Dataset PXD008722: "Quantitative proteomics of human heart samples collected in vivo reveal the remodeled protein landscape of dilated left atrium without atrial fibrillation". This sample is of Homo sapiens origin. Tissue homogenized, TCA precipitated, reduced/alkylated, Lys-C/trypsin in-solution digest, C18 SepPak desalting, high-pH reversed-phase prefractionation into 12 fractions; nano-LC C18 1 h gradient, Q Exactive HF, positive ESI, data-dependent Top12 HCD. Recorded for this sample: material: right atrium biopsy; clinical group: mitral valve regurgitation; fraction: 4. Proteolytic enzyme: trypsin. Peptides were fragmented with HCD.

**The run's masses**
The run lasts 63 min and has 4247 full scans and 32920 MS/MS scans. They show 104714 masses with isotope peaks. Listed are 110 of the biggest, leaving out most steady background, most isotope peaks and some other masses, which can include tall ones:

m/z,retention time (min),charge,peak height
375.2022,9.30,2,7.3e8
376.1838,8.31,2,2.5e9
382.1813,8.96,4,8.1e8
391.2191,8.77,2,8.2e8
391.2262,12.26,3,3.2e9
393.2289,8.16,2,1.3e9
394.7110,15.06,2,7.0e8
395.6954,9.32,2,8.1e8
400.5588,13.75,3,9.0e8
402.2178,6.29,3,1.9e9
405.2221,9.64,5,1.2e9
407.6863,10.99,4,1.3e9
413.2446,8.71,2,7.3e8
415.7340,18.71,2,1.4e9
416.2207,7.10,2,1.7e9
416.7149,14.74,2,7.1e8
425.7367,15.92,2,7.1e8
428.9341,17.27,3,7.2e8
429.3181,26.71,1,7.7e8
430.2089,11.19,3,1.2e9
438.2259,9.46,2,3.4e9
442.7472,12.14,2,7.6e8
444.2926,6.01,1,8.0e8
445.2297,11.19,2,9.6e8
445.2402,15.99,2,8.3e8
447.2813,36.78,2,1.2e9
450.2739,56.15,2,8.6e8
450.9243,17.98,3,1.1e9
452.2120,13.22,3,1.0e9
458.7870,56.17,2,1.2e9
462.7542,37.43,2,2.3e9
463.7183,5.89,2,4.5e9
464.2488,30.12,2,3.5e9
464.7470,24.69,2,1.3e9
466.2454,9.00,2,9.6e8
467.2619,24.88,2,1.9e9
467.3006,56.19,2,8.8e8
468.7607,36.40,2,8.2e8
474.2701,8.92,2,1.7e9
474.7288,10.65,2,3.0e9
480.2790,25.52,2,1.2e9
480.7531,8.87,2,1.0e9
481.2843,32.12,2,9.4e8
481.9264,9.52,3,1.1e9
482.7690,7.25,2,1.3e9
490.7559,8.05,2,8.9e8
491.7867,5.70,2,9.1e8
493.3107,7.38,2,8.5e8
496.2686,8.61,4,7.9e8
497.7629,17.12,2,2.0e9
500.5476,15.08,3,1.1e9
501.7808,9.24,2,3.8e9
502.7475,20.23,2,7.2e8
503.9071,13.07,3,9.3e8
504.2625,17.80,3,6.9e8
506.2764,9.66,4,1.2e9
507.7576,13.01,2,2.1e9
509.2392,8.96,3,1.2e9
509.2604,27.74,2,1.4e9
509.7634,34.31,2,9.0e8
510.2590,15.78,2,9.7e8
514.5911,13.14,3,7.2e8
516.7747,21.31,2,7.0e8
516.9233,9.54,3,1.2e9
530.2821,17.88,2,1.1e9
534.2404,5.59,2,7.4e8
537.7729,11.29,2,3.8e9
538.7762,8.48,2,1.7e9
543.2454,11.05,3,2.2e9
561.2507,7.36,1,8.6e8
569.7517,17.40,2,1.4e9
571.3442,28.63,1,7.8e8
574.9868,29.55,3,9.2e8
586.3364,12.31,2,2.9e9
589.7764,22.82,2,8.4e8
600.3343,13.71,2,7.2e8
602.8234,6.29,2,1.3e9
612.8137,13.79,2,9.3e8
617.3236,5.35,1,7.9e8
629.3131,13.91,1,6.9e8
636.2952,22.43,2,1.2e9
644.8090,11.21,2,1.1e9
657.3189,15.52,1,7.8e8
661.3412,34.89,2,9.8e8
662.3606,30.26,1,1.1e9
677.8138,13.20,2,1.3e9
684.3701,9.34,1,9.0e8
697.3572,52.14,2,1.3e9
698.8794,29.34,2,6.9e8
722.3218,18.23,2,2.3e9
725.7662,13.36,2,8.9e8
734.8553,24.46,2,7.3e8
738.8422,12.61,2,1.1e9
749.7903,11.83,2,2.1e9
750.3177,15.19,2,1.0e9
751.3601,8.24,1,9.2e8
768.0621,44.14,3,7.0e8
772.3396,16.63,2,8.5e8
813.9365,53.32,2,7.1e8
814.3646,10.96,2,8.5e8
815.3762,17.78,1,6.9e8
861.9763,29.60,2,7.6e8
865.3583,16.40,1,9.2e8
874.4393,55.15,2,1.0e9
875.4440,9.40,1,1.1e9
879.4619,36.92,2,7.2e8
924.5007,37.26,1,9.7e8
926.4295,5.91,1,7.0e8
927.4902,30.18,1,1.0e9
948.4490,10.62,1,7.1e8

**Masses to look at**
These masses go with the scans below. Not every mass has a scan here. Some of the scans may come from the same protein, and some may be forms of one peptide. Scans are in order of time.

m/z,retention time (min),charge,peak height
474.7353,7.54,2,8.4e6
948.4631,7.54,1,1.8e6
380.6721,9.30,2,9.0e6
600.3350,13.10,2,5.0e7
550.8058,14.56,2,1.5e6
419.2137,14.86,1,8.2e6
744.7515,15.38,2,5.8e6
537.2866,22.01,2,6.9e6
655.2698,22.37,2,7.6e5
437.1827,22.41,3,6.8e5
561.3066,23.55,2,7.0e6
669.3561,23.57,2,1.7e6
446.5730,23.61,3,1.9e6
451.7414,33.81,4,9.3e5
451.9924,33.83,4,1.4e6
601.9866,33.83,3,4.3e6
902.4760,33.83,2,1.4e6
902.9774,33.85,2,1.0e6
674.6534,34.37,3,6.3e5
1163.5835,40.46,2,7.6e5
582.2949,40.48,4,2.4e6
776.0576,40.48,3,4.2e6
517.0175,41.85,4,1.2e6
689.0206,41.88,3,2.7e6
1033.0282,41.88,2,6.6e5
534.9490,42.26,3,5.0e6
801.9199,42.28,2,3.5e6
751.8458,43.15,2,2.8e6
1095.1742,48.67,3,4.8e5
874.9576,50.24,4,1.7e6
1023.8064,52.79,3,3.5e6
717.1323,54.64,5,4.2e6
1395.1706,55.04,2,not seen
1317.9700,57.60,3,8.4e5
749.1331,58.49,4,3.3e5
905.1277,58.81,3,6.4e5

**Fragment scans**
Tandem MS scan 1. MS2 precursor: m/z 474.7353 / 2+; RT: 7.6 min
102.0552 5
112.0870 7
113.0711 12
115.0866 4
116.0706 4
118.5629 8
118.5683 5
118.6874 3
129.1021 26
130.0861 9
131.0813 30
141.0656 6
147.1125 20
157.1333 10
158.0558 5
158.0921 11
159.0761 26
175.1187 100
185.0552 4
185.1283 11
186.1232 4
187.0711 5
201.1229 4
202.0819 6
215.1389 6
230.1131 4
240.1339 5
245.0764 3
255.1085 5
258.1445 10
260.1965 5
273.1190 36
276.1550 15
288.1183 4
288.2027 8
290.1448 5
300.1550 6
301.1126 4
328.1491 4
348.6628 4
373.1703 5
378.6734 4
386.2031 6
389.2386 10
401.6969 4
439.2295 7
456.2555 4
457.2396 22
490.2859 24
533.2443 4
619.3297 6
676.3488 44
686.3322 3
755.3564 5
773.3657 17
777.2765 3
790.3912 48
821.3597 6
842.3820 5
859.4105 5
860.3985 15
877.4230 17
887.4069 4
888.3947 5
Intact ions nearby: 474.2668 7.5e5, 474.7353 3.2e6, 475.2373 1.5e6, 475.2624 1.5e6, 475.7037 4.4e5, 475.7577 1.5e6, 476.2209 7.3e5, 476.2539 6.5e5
Fragment ions:
y1 147.1125
y2 276.1550
y3 389.2386
y4 490.2859
y5 619.3297
y6 676.3488
y7 790.3912
y8 877.4230
b2 159.0761
b3 273.1190
y1-H2O 129.1021
y1-NH3 130.0861
y2-H2O 258.1445
y7-NH3 773.3657
y8-H2O 859.4105
y8-NH3 860.3985
b2-H2O 141.0656
b3-H2O 255.1085
a2 131.0813
internal GE 187.0711
internal SN 202.0819
internal TL 215.1389
internal GET 288.1183
internal NGE 301.1126
imm E 102.0552
Top hit: ASNGETLEK
Confidence: secure
Protein: Migration and invasion enhancer 1 (MIEN1, Q9BRT3)

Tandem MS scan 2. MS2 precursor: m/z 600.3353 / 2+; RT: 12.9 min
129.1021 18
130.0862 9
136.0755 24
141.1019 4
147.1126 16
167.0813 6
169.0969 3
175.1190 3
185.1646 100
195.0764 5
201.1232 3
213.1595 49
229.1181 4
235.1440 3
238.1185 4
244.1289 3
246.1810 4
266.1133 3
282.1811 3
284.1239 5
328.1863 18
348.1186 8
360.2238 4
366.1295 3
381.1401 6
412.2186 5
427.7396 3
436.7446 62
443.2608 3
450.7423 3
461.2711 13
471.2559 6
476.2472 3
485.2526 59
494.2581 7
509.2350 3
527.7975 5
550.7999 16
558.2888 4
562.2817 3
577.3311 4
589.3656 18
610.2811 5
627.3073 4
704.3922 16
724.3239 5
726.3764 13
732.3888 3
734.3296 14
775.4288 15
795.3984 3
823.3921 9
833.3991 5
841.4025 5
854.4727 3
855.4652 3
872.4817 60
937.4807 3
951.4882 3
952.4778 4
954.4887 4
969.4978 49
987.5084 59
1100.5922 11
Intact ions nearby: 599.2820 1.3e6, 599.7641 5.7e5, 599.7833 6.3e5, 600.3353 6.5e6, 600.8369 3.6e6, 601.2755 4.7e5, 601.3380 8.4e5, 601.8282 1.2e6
Fragment ions:
y1 147.1126
y2 246.1810
y8 872.4817
y8^2 436.7446
y9 987.5084
y9^2 494.2581
y10 1100.5922
y10^2 550.7999
b2 213.1595
b3 328.1863
b9 954.4887
y1-H2O 129.1021
y1-NH3 130.0862
y7-H2O 726.3764
y8-H2O 854.4727
y8-H2O^2 427.7396
y9-H2O 969.4978
y9-H2O^2 485.2526
a2 185.1646
internal LD-CO 201.1232
internal LD 229.1181
internal DK 244.1289
Top hit: VLDKGPQTDVK
Confidence: uncertain

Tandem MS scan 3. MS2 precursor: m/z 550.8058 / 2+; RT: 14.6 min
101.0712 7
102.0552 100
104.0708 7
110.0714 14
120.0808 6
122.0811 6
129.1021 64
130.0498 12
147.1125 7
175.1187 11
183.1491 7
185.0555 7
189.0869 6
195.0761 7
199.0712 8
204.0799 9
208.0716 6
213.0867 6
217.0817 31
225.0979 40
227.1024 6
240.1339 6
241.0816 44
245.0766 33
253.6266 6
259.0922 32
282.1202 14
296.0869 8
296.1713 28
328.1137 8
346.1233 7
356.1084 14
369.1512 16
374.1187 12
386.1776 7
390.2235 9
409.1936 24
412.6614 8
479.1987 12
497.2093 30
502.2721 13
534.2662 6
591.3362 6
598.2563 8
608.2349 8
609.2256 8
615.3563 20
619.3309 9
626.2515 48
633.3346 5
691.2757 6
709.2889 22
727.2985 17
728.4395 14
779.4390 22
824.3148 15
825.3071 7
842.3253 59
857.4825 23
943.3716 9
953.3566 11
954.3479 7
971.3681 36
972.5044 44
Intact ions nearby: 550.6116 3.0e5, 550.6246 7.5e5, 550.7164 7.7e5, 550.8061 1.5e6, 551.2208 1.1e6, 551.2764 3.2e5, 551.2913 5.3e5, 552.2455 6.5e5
Fragment ions:
y1 175.1187
y4 502.2721
y5 615.3563
y6 728.4395
y7 857.4825
y8 972.5044
b2-NH3 227.1024
imm Q 101.0712
imm E 102.0552
Top hit: KDELLQQAR
Confidence: probable
Protein: E3 ubiquitin-protein ligase AMFR (AMFR, Q9UKV5)

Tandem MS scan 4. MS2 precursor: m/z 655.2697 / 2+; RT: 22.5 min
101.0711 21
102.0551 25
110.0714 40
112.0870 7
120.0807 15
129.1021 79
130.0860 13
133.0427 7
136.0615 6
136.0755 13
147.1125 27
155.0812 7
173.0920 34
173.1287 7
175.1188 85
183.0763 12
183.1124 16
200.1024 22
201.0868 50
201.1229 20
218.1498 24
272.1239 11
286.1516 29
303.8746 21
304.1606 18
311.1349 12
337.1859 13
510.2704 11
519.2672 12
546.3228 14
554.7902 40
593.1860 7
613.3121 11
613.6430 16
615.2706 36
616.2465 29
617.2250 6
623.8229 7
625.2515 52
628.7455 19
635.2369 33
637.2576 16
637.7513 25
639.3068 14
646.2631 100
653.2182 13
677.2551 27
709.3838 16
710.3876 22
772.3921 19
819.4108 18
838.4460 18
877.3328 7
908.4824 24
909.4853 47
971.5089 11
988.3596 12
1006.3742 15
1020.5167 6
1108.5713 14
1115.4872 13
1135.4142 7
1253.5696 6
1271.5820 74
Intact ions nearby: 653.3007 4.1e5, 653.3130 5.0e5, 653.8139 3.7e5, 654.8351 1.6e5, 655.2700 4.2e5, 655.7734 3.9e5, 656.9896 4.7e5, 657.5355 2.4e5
Fragment ions:
y1 175.1188
y2 304.1606
b5 677.2551
b7 877.3328
b8 1006.3742
b9 1135.4142
y2-H2O 286.1516
y5-H2O 615.2706
b8-H2O 988.3596
precursor-H2O^2 646.2631
imm E 102.0551
imm R-NH3 112.0870
Top hit: DREM(ox)EEAEER
Confidence: probable
Protein: Dynein regulatory complex subunit 4 (GAS8, O95995)

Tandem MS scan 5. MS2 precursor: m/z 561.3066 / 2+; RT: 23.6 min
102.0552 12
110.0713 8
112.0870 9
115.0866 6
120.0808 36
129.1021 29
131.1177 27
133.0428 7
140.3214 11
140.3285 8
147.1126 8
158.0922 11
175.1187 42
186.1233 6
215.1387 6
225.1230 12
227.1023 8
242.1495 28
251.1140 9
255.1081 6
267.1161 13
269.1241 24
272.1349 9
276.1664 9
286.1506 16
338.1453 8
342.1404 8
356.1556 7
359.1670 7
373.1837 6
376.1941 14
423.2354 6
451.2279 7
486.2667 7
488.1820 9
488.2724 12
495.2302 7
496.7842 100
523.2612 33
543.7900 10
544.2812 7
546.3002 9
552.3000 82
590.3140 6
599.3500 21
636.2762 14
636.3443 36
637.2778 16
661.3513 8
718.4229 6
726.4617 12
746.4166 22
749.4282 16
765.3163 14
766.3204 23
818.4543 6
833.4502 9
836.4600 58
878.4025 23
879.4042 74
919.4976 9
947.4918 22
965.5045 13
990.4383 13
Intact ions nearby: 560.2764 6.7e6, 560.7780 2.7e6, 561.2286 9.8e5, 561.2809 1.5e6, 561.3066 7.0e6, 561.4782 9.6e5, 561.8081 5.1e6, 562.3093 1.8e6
Fragment ions:
y1 175.1187
y3 376.1941
y4 523.2612
y5 636.3443
y6 749.4282
y7 836.4600
y8^2 496.7842
b2 286.1506
b3 373.1837
b4 486.2667
b5 599.3500
b6 746.4166
b7 833.4502
b8 947.4918
y1-NH3 158.0922
y2-NH3 272.1349
y3-NH3 359.1670
y7-H2O 818.4543
y8-NH3^2 488.2724
b2-NH3 269.1241
b3-NH3 356.1556
a1 102.0552
a6 718.4229
a8 919.4976
precursor-H2O^2 552.3000
imm R-NH3 112.0870
imm F 120.0808
Top hit: ERSILFSNR
Confidence: secure
Protein: Tetratricopeptide repeat protein 1 (TTC1, Q99614)

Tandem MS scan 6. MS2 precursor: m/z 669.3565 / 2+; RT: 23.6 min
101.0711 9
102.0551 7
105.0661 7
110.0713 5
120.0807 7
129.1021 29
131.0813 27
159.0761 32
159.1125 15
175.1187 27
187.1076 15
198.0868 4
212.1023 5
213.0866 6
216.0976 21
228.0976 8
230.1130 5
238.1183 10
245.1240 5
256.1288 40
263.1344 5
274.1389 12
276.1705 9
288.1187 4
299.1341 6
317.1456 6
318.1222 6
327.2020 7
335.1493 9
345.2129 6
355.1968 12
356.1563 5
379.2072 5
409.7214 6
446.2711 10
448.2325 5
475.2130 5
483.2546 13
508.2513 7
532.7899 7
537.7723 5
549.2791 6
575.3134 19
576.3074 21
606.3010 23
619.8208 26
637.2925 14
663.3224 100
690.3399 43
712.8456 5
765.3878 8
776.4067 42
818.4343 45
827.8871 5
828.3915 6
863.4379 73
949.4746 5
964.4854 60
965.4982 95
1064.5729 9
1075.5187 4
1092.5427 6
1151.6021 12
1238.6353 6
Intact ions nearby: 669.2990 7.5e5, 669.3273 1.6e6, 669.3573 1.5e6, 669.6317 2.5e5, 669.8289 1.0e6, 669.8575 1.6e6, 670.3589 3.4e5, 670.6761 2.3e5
Fragment ions:
y1 175.1187
y4 446.2711
y5 575.3134
y6 690.3399
y7 818.4343
y7^2 409.7214
y8 965.4982
y8^2 483.2546
y9 1064.5729
y9^2 532.7899
y10 1151.6021
y10^2 576.3074
y11 1238.6353
y11^2 619.8208
b2 187.1076
b3 274.1389
b3-H2O 256.1288
b4-H2O 355.1968
a2 159.1125
internal FK 276.1705
imm E 102.0551
imm F 120.0807
Top hit: VSSVFKDEATVR
Confidence: secure
Protein: Ran GTPase-activating protein 1 (RANGAP1, P46060)
Apparently also in the isolation window: ASSQTSLGGTIC(cam)R, 2+, precursor 669.33. Ions: b2 159.0761, y2 335.1493, y3 448.2325, b5 475.2130, y4 549.2791, y5 606.3010, y6 663.3224, y7 776.4067, y8 863.4379, y9 964.4854, y10 1092.5427

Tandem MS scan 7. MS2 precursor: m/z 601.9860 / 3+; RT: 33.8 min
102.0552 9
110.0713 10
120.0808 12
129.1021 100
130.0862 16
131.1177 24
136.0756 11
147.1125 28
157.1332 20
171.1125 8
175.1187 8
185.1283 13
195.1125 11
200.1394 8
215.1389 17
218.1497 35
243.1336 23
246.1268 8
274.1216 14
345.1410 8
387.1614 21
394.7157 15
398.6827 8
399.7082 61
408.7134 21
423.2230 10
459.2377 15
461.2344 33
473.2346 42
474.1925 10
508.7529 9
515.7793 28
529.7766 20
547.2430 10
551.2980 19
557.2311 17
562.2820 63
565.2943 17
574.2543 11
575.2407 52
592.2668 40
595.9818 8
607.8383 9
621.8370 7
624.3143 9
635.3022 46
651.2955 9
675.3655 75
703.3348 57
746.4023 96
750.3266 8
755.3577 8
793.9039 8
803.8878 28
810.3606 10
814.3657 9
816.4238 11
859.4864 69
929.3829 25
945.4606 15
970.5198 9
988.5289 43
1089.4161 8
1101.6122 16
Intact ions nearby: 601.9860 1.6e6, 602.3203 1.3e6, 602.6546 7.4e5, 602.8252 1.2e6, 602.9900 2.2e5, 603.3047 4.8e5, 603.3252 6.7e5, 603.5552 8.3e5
Fragment ions:
y1 147.1125
y2 218.1497
y5 461.2344
y6 562.2820
y7 675.3655
y8 746.4023
y9 859.4864
y10 988.5289
y11 1101.6122
b3 387.1614
b4 474.1925
b5 575.2407
b6 703.3348
b7 816.4238
b7^2 408.7134
b8 945.4606
b8^2 473.2346
b9^2 529.7766
b10^2 565.2943
b11^2 621.8370
b15^2 793.9039
y1-H2O 129.1021
y1-NH3 130.0862
y2-H2O 200.1394
y10-H2O 970.5198
b5-H2O 557.2311
b7-H2O^2 399.7082
a5 547.2430
precursor-H2O^3 595.9818
internal LA-CO 157.1332
internal LA 185.1283
internal LT 215.1389
internal LE 243.1336
internal TGGE 345.1410
imm E 102.0552
Top hit: RDDSTKLELALTGGEAK
Confidence: secure
Protein: A-kinase anchor protein 1, mitochondrial (AKAP1, Q92667)

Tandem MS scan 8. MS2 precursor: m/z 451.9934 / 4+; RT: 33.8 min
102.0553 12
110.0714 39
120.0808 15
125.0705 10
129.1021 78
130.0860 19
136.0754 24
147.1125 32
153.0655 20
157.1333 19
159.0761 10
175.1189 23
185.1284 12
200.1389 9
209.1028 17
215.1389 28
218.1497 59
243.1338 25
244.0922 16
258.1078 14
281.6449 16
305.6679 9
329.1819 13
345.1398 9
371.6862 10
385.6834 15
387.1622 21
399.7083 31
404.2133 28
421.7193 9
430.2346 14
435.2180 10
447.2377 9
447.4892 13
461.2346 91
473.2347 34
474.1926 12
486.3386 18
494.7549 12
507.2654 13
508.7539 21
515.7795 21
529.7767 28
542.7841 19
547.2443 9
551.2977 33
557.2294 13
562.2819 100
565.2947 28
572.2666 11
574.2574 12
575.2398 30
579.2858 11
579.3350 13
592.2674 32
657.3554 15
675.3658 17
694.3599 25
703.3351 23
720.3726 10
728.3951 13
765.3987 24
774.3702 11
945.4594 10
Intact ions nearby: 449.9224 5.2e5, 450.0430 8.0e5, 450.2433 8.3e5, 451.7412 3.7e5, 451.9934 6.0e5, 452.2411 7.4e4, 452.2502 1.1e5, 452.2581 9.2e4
Fragment ions:
y1 147.1125
y2 218.1497
y4 404.2133
y5 461.2346
y6 562.2819
y6^2 281.6449
y7 675.3658
b3 387.1622
b4 474.1926
b5 575.2398
b6 703.3351
b8 945.4594
b8^2 473.2347
b9^2 529.7767
b10^2 565.2947
y1-H2O 129.1021
y1-NH3 130.0860
y2-H2O 200.1389
y3-H2O 329.1819
y7-H2O 657.3554
y8-H2O 728.3951
b5-H2O 557.2294
b7-H2O^2 399.7083
b14-H2O^2 720.3726
a5 547.2443
precursor-H2O^4 447.2377
internal LA-CO 157.1333
internal TG 159.0761
internal LA 185.1284
internal LT 215.1389
internal LE 243.1338
internal GGE 244.0922
internal GEA 258.1078
internal TGGE 345.1398
imm E 102.0553
precursor-H2O^4 13C 447.4892
Top hit: RDDSTKLELALTGGEAK via the M+1 peak
Confidence: secure
Protein: A-kinase anchor protein 1, mitochondrial (AKAP1, Q92667)

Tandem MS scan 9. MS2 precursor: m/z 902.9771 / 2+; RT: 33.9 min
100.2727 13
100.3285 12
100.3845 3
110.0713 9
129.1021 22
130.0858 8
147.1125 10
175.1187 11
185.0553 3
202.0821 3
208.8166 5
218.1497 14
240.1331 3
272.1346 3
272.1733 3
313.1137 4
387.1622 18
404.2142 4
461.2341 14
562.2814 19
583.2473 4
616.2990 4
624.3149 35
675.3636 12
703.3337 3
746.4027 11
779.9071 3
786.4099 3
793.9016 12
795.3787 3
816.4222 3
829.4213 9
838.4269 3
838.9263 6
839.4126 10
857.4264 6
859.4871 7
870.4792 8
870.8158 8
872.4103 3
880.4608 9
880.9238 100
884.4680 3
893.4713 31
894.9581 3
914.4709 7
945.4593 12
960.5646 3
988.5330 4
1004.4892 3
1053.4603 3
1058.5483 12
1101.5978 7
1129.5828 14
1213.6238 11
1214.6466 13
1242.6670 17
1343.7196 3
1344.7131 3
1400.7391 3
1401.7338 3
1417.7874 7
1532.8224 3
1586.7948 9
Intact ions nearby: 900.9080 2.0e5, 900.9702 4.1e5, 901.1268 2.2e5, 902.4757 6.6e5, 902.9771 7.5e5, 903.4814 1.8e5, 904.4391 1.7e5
Fragment ions:
y1 147.1125
y2 218.1497
y4 404.2142
y5 461.2341
y6 562.2814
y7 675.3636
y8 746.4027
y9 859.4871
y10 988.5330
y11 1101.5978
y14 1417.7874
y15 1532.8224
b2 272.1346
b3 387.1622
b6 703.3337
b7 816.4222
b8 945.4593
b9 1058.5483
b10 1129.5828
b11 1242.6670
b12 1343.7196
b13 1400.7391
b15 1586.7948
b15^2 793.9016
b16^2 829.4213
y1-H2O 129.1021
y1-NH3 130.0858
precursor-H2O^2 893.4713
b12 13C 1344.7131
b13 13C 1401.7338
Top hit: RDDSTKLELALTGGEAK via the M+1 peak
Confidence: secure
Protein: A-kinase anchor protein 1, mitochondrial (AKAP1, Q92667)

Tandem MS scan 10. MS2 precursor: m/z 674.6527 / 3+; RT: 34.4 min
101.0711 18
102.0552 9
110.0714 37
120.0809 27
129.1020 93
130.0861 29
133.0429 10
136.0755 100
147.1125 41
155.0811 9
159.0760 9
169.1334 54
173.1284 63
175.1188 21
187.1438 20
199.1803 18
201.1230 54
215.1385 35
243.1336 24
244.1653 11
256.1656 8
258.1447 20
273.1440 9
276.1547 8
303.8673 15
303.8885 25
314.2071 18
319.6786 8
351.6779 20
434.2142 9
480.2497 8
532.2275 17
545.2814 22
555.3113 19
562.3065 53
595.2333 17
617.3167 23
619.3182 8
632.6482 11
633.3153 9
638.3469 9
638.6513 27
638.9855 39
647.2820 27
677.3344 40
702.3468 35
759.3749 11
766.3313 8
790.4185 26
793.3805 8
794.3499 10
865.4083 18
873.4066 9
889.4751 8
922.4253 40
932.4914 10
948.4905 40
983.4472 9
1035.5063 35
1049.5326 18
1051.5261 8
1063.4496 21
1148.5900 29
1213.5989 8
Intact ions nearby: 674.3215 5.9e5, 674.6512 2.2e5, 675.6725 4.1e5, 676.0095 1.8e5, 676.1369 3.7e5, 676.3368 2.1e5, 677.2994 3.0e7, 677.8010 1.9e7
Fragment ions:
y1 147.1125
y5 647.2820
y6 794.3499
y9 1063.4496
y9^2 532.2275
b2 243.1336
b6 759.3749
b8^2 480.2497
y1-H2O 129.1020
y1-NH3 130.0861
y2-NH3 258.1447
a2 215.1385
imm Q 101.0711
imm E 102.0552
imm H 110.0714
imm F 120.0809
imm C(cam) 133.0429
Top hit: IQ(deam)LEHHISPGDFPDC(cam)QK
Confidence: favoured
Protein: EH domain-containing protein 2 (EHD2, Q9NZN4), if the peptide is right

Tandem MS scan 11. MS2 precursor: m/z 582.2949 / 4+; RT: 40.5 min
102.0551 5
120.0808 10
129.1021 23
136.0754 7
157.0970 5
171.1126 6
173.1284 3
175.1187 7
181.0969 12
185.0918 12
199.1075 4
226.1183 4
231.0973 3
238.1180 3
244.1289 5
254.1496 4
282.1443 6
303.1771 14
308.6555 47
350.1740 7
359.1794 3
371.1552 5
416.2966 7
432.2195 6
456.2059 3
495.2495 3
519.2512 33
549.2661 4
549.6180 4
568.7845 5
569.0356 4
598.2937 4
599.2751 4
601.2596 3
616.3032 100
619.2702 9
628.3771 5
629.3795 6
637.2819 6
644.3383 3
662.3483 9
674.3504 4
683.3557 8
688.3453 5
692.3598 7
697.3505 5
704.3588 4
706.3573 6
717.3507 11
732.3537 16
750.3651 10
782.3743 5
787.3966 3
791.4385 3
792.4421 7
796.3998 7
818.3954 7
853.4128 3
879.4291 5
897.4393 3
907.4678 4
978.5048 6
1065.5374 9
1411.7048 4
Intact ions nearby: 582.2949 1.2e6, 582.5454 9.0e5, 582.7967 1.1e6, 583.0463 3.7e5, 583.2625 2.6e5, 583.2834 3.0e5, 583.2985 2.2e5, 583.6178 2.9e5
Fragment ions:
y1 175.1187
y2 303.1771
y3 432.2195
y4 519.2512
y5 616.3032
y5^2 308.6555
y6 717.3507
y6^2 359.1794
y7 818.3954
b2 231.0973
b5 637.2819
b6 750.3651
b12 1411.7048
b12^2 706.3573
y5-H2O 598.2937
y5-NH3 599.2751
y6-H2O^2 350.1740
y8-H2O 897.4393
b4-H2O 456.2059
b5-H2O 619.2702
b6-H2O 732.3537
b8-H2O^2 495.2495
b9-H2O^2 568.7845
b12-H2O^2 697.3505
b14-H2O^2 796.3998
a1 102.0551
internal PS-CO 157.0970
internal PT-CO 171.1126
internal PT-H2O 181.0969
internal PS 185.0918
internal PT 199.1075
internal DK 244.1289
imm F 120.0808
imm Y 136.0754
Top hit: ETDKYIKEFGSLPTTPSEQR
Confidence: secure
Protein: Syntaxin-7 (STX7, O15400)

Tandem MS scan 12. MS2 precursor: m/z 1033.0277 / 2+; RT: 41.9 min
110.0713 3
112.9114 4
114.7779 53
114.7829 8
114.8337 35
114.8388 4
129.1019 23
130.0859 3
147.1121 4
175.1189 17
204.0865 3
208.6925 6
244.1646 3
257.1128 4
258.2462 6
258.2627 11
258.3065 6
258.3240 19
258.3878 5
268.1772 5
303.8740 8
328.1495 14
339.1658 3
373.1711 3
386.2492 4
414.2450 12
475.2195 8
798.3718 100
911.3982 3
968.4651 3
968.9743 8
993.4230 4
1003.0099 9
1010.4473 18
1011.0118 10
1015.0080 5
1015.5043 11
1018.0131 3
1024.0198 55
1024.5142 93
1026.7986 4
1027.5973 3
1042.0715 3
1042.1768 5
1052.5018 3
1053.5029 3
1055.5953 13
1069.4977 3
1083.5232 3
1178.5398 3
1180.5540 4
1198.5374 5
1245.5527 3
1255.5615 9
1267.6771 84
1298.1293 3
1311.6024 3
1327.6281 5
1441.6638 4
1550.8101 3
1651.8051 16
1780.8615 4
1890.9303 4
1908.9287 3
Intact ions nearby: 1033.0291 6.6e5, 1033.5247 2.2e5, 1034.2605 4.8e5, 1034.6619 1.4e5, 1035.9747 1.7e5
Fragment ions:
y1 175.1189
y8 798.3718
y10 1010.4473
y12 1180.5540
y13 1327.6281
y14 1441.6638
y16 1651.8051
y17 1780.8615
y18^2 968.9743
b3 414.2450
b9 1055.5953
b11 1267.6771
b18 1890.9303
y10-NH3 993.4230
b2-NH3 268.1772
a3 386.2492
a9 1027.5973
precursor-H2O^2 1024.0198
precursor-NH3^2 1024.5142
Top hit: KREPLNFGIPDGSTGFSSR
Confidence: secure
Protein: Receptor-binding cancer antigen expressed on SiSo cells (EBAG9, O00559)

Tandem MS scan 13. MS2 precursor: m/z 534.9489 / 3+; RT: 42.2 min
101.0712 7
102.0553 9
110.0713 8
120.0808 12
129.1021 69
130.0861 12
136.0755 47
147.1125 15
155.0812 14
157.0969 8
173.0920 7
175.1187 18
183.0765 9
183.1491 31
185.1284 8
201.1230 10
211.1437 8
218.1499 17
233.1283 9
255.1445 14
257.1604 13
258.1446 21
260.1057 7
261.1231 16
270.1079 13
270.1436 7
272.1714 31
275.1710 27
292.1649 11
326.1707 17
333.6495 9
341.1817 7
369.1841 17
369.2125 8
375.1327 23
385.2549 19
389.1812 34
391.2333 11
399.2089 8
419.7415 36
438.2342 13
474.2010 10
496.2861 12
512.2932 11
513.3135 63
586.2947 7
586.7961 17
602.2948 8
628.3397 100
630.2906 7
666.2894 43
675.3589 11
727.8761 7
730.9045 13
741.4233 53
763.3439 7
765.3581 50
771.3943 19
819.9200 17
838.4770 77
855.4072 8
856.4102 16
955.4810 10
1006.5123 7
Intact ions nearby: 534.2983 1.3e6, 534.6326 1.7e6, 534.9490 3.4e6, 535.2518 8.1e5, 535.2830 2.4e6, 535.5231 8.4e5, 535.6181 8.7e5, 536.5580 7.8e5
Fragment ions:
y1 175.1187
y2 272.1714
y3 385.2549
y4 513.3135
y4^2 257.1604
y5 628.3397
y6 741.4233
y7 838.4770
y7^2 419.7415
b2 292.1649
b3 391.2333
b5 666.2894
b5^2 333.6495
b6 765.3581
y2-NH3 255.1445
y4-NH3 496.2861
internal PL-CO 183.1491
internal PL 211.1437
internal VC(cam) 260.1057
internal PLD 326.1707
internal VC(cam)D 375.1327
internal VC(cam)DV 474.2010
imm Q 101.0712
imm Y 136.0755
Top hit: YKVC(cam)DVPLDQLPR
Confidence: secure
Protein: Bisphosphoglycerate mutase (BPGM, P07738)

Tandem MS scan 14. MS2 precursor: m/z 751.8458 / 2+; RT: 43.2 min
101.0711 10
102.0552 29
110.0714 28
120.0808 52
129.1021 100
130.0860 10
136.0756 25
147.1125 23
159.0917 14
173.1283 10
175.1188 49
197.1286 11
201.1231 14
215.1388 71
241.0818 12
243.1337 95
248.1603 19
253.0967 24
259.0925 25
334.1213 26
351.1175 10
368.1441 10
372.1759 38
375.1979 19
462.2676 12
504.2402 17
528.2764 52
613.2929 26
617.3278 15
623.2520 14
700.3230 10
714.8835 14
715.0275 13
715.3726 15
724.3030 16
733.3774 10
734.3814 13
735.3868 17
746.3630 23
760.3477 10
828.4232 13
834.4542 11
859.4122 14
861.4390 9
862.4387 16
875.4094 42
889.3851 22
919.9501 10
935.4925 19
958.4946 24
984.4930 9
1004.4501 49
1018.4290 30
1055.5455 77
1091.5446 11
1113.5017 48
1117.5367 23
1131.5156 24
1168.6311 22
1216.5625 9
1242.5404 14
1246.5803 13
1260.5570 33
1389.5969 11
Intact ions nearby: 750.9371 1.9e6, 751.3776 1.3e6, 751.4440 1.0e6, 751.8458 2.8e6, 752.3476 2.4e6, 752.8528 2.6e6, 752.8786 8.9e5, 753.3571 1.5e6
Fragment ions:
y1 175.1188
y8 1131.5156
y9 1260.5570
y10 1389.5969
b2 243.1337
b3 372.1759
y8-H2O 1113.5017
y9-H2O 1242.5404
b8-CH4SO 1004.4501
b9-CH4SO 1117.5367
a2 215.1388
imm E 102.0552
imm Y 136.0756
Top hit: LEEM(ox)EEKYLM(ox)R
Confidence: uncertain
Protein: Protein FAM184A (FAM184A, Q8NB25), if the peptide is right

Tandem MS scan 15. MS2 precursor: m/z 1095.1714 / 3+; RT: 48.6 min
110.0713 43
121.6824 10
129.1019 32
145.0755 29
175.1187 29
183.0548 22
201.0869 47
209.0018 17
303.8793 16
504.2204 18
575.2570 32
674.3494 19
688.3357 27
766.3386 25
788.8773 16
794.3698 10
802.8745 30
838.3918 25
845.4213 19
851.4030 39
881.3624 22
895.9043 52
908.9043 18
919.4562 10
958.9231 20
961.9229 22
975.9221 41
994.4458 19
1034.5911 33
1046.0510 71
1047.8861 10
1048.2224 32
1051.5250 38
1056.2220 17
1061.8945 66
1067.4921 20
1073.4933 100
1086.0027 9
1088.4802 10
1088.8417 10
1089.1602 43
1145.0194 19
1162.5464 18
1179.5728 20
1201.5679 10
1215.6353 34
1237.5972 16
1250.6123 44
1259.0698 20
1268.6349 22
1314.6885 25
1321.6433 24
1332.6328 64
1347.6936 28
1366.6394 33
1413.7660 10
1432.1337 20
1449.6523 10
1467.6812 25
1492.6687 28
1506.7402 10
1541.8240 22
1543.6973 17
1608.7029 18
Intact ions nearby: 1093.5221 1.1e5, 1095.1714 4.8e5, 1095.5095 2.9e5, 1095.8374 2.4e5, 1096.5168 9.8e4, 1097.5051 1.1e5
Fragment ions:
y4 504.2204
y5 575.2570
y6 688.3357
y7 851.4030
y9 1051.5250
y10 1179.5728
y11 1250.6123
y12 1321.6433
y15 1506.7402
y30^2 1492.6687
b2 201.0869
b13 1332.6328
y10-NH3 1162.5464
y16-NH3^2 802.8745
y18-NH3^2 895.9043
b9-NH3 838.3918
b19-H2O^2 908.9043
precursor-H2O^3 1089.1602
imm H 110.0713
Top hit: AEVN(deam)GLAAQGKYEGSGEDGGAAAQSLYIANHAY
Confidence: favoured
Not ruled out: AEVNGLAAQ(deam)GKYEGSGEDGGAAAQSLYIANHAY - outside chance
The fragments leave the site open.
Protein: Fructose-bisphosphate aldolase C (ALDOC, P09972)
Apparently also in the isolation window: RQNFEVAFSSAETHADC(cam)PQLLDTEDM(ox)VR, 3+, precursor 1094.83. Ions: y1 175.1187, y6 766.3386, b7 845.4213, y7 881.3624, y8 994.4458, b11 1237.5972, b12 1366.6394, b13 1467.6812

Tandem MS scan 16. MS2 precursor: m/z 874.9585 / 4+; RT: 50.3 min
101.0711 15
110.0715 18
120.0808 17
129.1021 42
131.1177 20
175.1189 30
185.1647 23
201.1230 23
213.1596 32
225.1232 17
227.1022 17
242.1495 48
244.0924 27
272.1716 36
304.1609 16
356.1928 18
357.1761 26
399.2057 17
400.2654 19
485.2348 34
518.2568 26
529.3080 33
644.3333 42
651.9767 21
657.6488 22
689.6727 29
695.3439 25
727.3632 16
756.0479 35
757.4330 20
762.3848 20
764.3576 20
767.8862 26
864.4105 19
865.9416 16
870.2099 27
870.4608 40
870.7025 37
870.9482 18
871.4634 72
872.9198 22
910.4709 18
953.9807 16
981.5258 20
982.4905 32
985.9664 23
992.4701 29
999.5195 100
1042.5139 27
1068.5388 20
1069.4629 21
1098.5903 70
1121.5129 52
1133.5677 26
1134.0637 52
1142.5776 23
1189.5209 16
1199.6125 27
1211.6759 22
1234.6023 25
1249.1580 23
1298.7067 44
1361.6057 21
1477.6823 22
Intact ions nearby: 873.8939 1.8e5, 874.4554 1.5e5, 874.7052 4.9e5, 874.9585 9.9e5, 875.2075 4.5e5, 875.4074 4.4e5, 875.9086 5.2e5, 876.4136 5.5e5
Fragment ions:
y1 175.1189
y2 272.1716
y3 400.2654
y4 529.3080
y5 644.3333
y7 871.4634
y8 999.5195
y9 1098.5903
y10 1211.6759
y11 1298.7067
y17^2 981.5258
b15^2 872.9198
b17^2 985.9664
b17^3 657.6488
b18^2 1042.5139
b18^3 695.3439
b20^2 1142.5776
y8-NH3 982.4905
b15-NH3^2 864.4105
b20-H2O^2 1133.5677
b20-NH3^2 1134.0637
a1 101.0711
precursor-NH3^4 870.2099
internal LV-CO 185.1647
internal LS 201.1230
internal LV 213.1596
internal PE 227.1022
internal QNL 356.1928
imm F 120.0808
precursor-NH3^4 13C 870.4608
Top hit: QMFRPGKEETKNSPNPELLSLVQNLDEKPR via the M+2 peak
Confidence: secure
Protein: Synaptopodin 2-like protein (SYNPO2L, Q9H987)

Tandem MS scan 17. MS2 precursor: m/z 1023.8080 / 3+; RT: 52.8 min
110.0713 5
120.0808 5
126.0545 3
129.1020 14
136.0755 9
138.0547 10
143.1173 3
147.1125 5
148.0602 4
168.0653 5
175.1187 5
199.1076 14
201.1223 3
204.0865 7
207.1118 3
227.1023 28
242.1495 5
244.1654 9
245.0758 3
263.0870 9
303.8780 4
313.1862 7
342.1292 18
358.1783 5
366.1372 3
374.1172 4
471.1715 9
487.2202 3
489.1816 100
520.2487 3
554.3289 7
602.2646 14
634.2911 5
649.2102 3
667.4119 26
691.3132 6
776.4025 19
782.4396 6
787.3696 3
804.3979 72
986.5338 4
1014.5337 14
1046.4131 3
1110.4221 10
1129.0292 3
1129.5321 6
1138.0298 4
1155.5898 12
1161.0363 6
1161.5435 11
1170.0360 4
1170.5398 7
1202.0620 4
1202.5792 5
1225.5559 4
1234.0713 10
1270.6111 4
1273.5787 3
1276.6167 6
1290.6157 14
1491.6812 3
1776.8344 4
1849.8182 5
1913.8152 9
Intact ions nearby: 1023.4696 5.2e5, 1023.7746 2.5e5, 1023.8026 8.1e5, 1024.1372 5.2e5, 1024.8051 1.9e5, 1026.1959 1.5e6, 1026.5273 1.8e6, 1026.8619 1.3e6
Fragment ions:
y1 148.0602
y2 263.0870
y4 489.1816
y5 602.2646
y10 1155.5898
y11 1270.6111
b4 520.2487
b5 634.2911
b6 691.3132
b7 804.3979
b9 1014.5337
b11 1290.6157
b13 1491.6812
b16 1913.8152
b20^2 1170.0360
b21^2 1234.0713
y2-H2O 245.0758
y3-H2O 374.1172
y4-H2O 471.1715
b7-NH3 787.3696
b11-NH3 1273.5787
b16-CH4SO 1849.8182
b20-H2O^2 1161.0363
b21-NH3^2 1225.5559
a7 776.4025
a9 986.5338
internal PE-CO 199.1076
internal PE 227.1023
internal IQ 242.1495
internal PSK 313.1862
internal PED 342.1292
internal PIM(ox) 358.1783
internal PIM(ox)E 487.2202
internal PSKIQ 554.3289
internal PSKIQL 667.4119
imm F 120.0808
imm Y 136.0755
b20-H2O^2 13C 1161.5435
b20^2 13C 1170.5398
Top hit: YREANGLPIM(ox)ESNC(cam)FDPSKIQLPEDE via the M+1 peak
Confidence: secure
Protein: NADH dehydrogenase [ubiquinone] 1 beta subcomplex subunit 11, mitochondrial (NDUFB11, Q9NX14)

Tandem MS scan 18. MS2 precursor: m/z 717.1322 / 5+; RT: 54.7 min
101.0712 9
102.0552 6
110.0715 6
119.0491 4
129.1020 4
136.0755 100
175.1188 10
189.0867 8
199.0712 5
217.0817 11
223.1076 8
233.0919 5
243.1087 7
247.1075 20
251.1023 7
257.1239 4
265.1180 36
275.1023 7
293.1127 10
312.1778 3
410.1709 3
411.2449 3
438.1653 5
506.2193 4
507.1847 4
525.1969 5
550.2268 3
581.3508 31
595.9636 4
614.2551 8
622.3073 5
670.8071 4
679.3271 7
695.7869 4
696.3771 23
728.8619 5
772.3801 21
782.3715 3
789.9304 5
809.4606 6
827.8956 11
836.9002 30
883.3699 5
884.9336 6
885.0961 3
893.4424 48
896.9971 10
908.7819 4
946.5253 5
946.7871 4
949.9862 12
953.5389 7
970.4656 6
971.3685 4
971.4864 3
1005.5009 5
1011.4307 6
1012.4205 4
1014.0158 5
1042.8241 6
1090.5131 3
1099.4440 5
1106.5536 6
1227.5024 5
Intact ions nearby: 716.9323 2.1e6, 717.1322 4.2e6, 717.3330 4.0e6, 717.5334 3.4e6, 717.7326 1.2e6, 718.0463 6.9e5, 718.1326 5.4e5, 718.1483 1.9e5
Fragment ions:
y1 175.1188
y2 312.1778
y3 411.2449
y13^2 772.3801
y14^2 836.9002
y15^2 893.4424
y15^3 595.9636
y16^2 949.9862
y17^2 1014.0158
y22^3 885.0961
y23^3 908.7819
y27^3 1042.8241
b2 293.1127
y14-H2O^2 827.8956
y15-NH3^2 884.9336
y17-NH3^2 1005.5009
b2-H2O 275.1023
b3-H2O 438.1653
b4-H2O 525.1969
b17-NH3^2 1011.4307
a1 102.0552
a2 265.1180
internal SE-CO 189.0867
internal SE-H2O 199.0712
internal SE 217.0817
internal YS-CO 223.1076
internal YS-H2O 233.0919
internal YS 251.1023
imm Q 101.0712
imm H 110.0715
imm Y 136.0755
Top hit: EYYSEADASHC(cam)IQ(deam)QILEAVLHC(cam)HQMGVVHR
Confidence: favoured
Not ruled out: EYYSEADASHC(cam)IQQILEAVLHC(cam)HQMGVVHR via the M+1 peak - outside chance; EYYSEADASHC(cam)IQQ(deam)ILEAVLHC(cam)HQMGVVHR - outside chance
Protein: Calcium/calmodulin-dependent protein kinase type II subunit beta (CAMK2B, Q13554) (or a close relative), if the peptide is right

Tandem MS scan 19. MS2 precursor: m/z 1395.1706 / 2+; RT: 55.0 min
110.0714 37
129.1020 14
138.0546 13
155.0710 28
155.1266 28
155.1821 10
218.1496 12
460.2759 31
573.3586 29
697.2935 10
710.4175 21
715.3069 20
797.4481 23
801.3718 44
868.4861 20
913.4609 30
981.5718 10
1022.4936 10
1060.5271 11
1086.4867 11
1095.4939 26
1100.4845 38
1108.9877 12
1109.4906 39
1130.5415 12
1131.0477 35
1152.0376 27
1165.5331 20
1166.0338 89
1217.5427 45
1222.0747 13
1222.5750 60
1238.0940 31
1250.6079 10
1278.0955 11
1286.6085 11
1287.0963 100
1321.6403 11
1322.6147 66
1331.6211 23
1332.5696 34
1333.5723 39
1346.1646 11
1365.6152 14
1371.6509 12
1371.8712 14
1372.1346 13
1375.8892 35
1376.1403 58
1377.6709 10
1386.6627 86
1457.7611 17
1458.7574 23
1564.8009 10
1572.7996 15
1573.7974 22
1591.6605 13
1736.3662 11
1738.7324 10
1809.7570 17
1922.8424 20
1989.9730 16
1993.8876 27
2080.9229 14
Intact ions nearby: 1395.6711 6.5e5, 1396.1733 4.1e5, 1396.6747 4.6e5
Fragment ions:
y2 218.1496
y4 460.2759
y5 573.3586
y6 710.4175
y7 797.4481
y8 868.4861
y9 981.5718
y13 1457.7611
y14 1572.7996
y20^2 1130.5415
b7 801.3718
b11 1217.5427
b12 1332.5696
b20^2 1108.9877
b21^2 1165.5331
b22^2 1222.0747
y1-H2O 129.1020
b20-NH3^2 1100.4845
precursor-NH3^2 1386.6627
imm H 110.0714
b12 13C 1333.5723
y13 13C 1458.7574
y14 13C 1573.7974
Top hit: LSDVDRDGMLDDEEFALASHLIEAK
Confidence: secure
Protein: EH domain-containing protein 2 (EHD2, Q9NZN4)

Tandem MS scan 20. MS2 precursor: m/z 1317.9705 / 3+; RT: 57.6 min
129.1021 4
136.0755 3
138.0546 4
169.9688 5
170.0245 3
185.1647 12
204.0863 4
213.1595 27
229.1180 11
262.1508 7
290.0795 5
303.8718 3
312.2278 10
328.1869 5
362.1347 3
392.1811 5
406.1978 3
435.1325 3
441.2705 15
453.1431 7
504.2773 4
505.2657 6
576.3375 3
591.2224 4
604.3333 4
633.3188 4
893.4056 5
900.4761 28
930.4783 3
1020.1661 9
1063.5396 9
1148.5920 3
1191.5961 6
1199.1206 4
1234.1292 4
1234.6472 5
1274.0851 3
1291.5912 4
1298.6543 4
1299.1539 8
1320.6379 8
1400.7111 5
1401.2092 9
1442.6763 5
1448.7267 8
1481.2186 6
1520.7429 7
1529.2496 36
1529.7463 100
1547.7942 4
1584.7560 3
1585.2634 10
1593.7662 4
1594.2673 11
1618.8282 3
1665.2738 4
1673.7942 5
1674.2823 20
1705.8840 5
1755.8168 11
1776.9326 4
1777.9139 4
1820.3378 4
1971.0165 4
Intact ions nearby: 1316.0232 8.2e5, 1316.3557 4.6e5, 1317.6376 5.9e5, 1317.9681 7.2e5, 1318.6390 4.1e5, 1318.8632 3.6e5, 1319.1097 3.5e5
Fragment ions:
y2 262.1508
y4 504.2773
y5 633.3188
y8 900.4761
y9 1063.5396
y10 1191.5961
y11 1320.6379
y12 1448.7267
y13 1547.7942
y14 1618.8282
y15 1705.8840
y16 1776.9326
y22^2 1234.1292
y23^2 1298.6543
y25^2 1400.7111
y27^2 1529.2496
y28^2 1593.7662
y29^2 1673.7942
b2 213.1595
b3 312.2278
b4 441.2705
b5 604.3333
b7 893.4056
y27-NH3^2 1520.7429
y28-H2O^2 1584.7560
y28-NH3^2 1585.2634
y29-NH3^2 1665.2738
a2 185.1647
a5 576.3375
internal VE 229.1180
internal C(cam)E 290.0795
internal VVE 328.1869
internal VEY 392.1811
internal YLE 406.1978
internal EYC(cam)-H2O 435.1325
internal EYC(cam) 453.1431
internal PC(cam)GFE 591.2224
imm Y 136.0755
y23^2 13C 1299.1539
y25^2 13C 1401.2092
y27^2 13C 1529.7463
y28^2 13C 1594.2673
y29^2 13C 1674.2823
Top hit: IVVEYC(cam)EPC(cam)GFEATYLELASAVKEQYPGIEIESR via the M+2 peak
Confidence: secure
Protein: Migration and invasion enhancer 1 (MIEN1, Q9BRT3)

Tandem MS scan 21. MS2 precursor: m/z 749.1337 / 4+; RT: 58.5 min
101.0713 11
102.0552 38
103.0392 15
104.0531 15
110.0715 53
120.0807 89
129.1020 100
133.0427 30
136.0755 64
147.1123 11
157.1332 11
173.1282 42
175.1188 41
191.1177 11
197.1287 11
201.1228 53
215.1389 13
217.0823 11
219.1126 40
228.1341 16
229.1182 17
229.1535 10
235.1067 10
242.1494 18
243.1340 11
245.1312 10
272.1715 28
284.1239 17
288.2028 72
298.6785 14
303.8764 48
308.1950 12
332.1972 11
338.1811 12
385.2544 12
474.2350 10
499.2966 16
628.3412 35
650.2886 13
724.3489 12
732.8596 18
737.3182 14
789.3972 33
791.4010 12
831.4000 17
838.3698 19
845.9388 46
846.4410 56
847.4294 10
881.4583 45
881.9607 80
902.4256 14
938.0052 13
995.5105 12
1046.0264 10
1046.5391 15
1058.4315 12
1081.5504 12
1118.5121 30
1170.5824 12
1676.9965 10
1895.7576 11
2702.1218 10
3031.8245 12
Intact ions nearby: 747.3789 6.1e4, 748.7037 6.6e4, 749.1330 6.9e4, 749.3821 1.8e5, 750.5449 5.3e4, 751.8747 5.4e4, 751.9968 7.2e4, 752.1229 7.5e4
Fragment ions:
y1 175.1188
y2 288.2028
y5 650.2886
y6 737.3182
y7 838.3698
y12^2 732.8596
y13^2 789.3972
y14^2 845.9388
y15^2 881.4583
y16^2 938.0052
y17^2 995.5105
y18^2 1046.0264
y19^2 1081.5504
b2 219.1126
b3 332.1972
b8 831.4000
b9 902.4256
b11 1118.5121
y12-NH3^2 724.3489
a2 191.1177
imm Q 101.0713
imm E 102.0552
imm F 120.0807
imm C(cam) 133.0427
y14^2 13C 846.4410
y15^2 13C 881.9607
Top hit: AFLQGGQEATDIALLLRDLETSC(cam)SDIR via the M+1 peak
Confidence: secure
Protein: Dynactin subunit 1 (DCTN1, Q14203)

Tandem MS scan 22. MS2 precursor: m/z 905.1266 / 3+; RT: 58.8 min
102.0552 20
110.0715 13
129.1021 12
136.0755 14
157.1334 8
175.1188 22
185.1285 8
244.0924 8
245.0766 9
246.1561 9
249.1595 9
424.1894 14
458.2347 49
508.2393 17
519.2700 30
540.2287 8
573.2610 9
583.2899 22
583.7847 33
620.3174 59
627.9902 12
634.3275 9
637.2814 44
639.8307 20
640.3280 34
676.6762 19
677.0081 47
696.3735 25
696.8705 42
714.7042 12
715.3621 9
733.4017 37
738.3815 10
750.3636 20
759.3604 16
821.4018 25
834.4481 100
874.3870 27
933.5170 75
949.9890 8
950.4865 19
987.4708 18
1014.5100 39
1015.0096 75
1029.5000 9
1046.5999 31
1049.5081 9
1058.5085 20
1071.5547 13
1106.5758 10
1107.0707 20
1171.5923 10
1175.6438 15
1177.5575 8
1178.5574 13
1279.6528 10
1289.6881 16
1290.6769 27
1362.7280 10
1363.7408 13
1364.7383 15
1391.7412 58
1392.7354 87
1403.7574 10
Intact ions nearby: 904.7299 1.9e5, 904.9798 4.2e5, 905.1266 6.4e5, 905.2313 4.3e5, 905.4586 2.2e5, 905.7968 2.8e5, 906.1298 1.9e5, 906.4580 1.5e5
Fragment ions:
y1 175.1188
y4 458.2347
y5 573.2610
y7 759.3604
y8 874.3870
y9 987.4708
y10 1058.5085
y11 1171.5923
b3 424.1894
y12-NH3^2 634.3275
a2 249.1595
imm E 102.0552
imm Y 136.0755
Top hit: YLM(ox)IEEYLTKELLALDSVDPEGR
Confidence: probable
Protein: BAG family molecular chaperone regulator 3 (BAG3, O95817)

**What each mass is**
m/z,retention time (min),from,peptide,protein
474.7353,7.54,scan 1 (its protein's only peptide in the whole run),ASNGETLEK,MIEN1 (rests on one peptide)
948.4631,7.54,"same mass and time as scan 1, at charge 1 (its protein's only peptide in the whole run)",ASNGETLEK,MIEN1 (rests on one peptide)
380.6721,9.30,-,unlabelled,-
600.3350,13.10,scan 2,VLDKGPQTDVK (only a guess),-
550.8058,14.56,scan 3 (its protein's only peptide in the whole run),KDELLQQAR,AMFR (rests on one peptide)
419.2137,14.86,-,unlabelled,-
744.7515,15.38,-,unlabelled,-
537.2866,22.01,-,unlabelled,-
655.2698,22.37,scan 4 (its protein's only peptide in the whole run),DREM(ox)EEAEER,GAS8 (rests on one peptide)
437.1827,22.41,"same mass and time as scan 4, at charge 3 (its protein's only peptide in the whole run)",DREM(ox)EEAEER,GAS8 (rests on one peptide)
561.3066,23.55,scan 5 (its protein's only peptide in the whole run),ERSILFSNR,TTC1 (rests on one peptide)
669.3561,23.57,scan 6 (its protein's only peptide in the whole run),VSSVFKDEATVR,RANGAP1 (rests on one peptide)
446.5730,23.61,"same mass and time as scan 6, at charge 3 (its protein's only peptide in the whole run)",VSSVFKDEATVR,RANGAP1 (rests on one peptide)
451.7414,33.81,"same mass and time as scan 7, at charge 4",RDDSTKLELALTGGEAK,AKAP1
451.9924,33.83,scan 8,RDDSTKLELALTGGEAK via the M+1 peak,AKAP1
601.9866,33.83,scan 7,RDDSTKLELALTGGEAK,AKAP1
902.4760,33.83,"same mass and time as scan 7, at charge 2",RDDSTKLELALTGGEAK,AKAP1
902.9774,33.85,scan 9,RDDSTKLELALTGGEAK via the M+1 peak,AKAP1
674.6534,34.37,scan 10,IQ(deam)LEHHISPGDFPDC(cam)QK (uncertain),"EHD2, if the peptide is right"
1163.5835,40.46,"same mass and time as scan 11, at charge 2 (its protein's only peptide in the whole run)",ETDKYIKEFGSLPTTPSEQR,STX7 (rests on one peptide)
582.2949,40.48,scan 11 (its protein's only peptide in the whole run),ETDKYIKEFGSLPTTPSEQR,STX7 (rests on one peptide)
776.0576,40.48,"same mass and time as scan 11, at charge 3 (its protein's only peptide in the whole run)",ETDKYIKEFGSLPTTPSEQR,STX7 (rests on one peptide)
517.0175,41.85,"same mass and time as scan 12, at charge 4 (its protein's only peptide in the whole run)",KREPLNFGIPDGSTGFSSR,EBAG9 (rests on one peptide)
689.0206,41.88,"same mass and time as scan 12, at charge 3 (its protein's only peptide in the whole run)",KREPLNFGIPDGSTGFSSR,EBAG9 (rests on one peptide)
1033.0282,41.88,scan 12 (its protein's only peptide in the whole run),KREPLNFGIPDGSTGFSSR,EBAG9 (rests on one peptide)
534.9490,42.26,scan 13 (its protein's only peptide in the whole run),YKVC(cam)DVPLDQLPR,BPGM (rests on one peptide)
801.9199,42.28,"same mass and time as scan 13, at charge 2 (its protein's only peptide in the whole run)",YKVC(cam)DVPLDQLPR,BPGM (rests on one peptide)
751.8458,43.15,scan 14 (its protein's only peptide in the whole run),LEEM(ox)EEKYLM(ox)R (uncertain),"FAM184A, if the peptide is right (rests on one peptide)"
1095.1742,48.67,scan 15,AEVN(deam)GLAAQGKYEGSGEDGGAAAQSLYIANHAY (site uncertain),ALDOC
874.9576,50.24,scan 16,QMFRPGKEETKNSPNPELLSLVQNLDEKPR via the M+2 peak,SYNPO2L
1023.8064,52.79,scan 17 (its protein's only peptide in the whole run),YREANGLPIM(ox)ESNC(cam)FDPSKIQLPEDE via the M+1 peak,NDUFB11 (rests on one peptide)
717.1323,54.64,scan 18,EYYSEADASHC(cam)IQ(deam)QILEAVLHC(cam)HQMGVVHR (uncertain),"CAMK2B (or a close relative), if the peptide is right"
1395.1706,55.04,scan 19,LSDVDRDGMLDDEEFALASHLIEAK,EHD2
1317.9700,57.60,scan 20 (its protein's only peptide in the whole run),IVVEYC(cam)EPC(cam)GFEATYLELASAVKEQYPGIEIESR via the M+2 peak,MIEN1 (rests on one peptide)
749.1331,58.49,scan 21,AFLQGGQEATDIALLLRDLETSC(cam)SDIR via the M+1 peak,DCTN1
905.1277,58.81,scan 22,YLM(ox)IEEYLTKELLALDSVDPEGR,BAG3

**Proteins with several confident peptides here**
- Scans 1 and 20: 2 peptides of Migration and invasion enhancer 1 (MIEN1, Q9BRT3). These scans cover residues 25-58 and 96-104 of its 115 residues.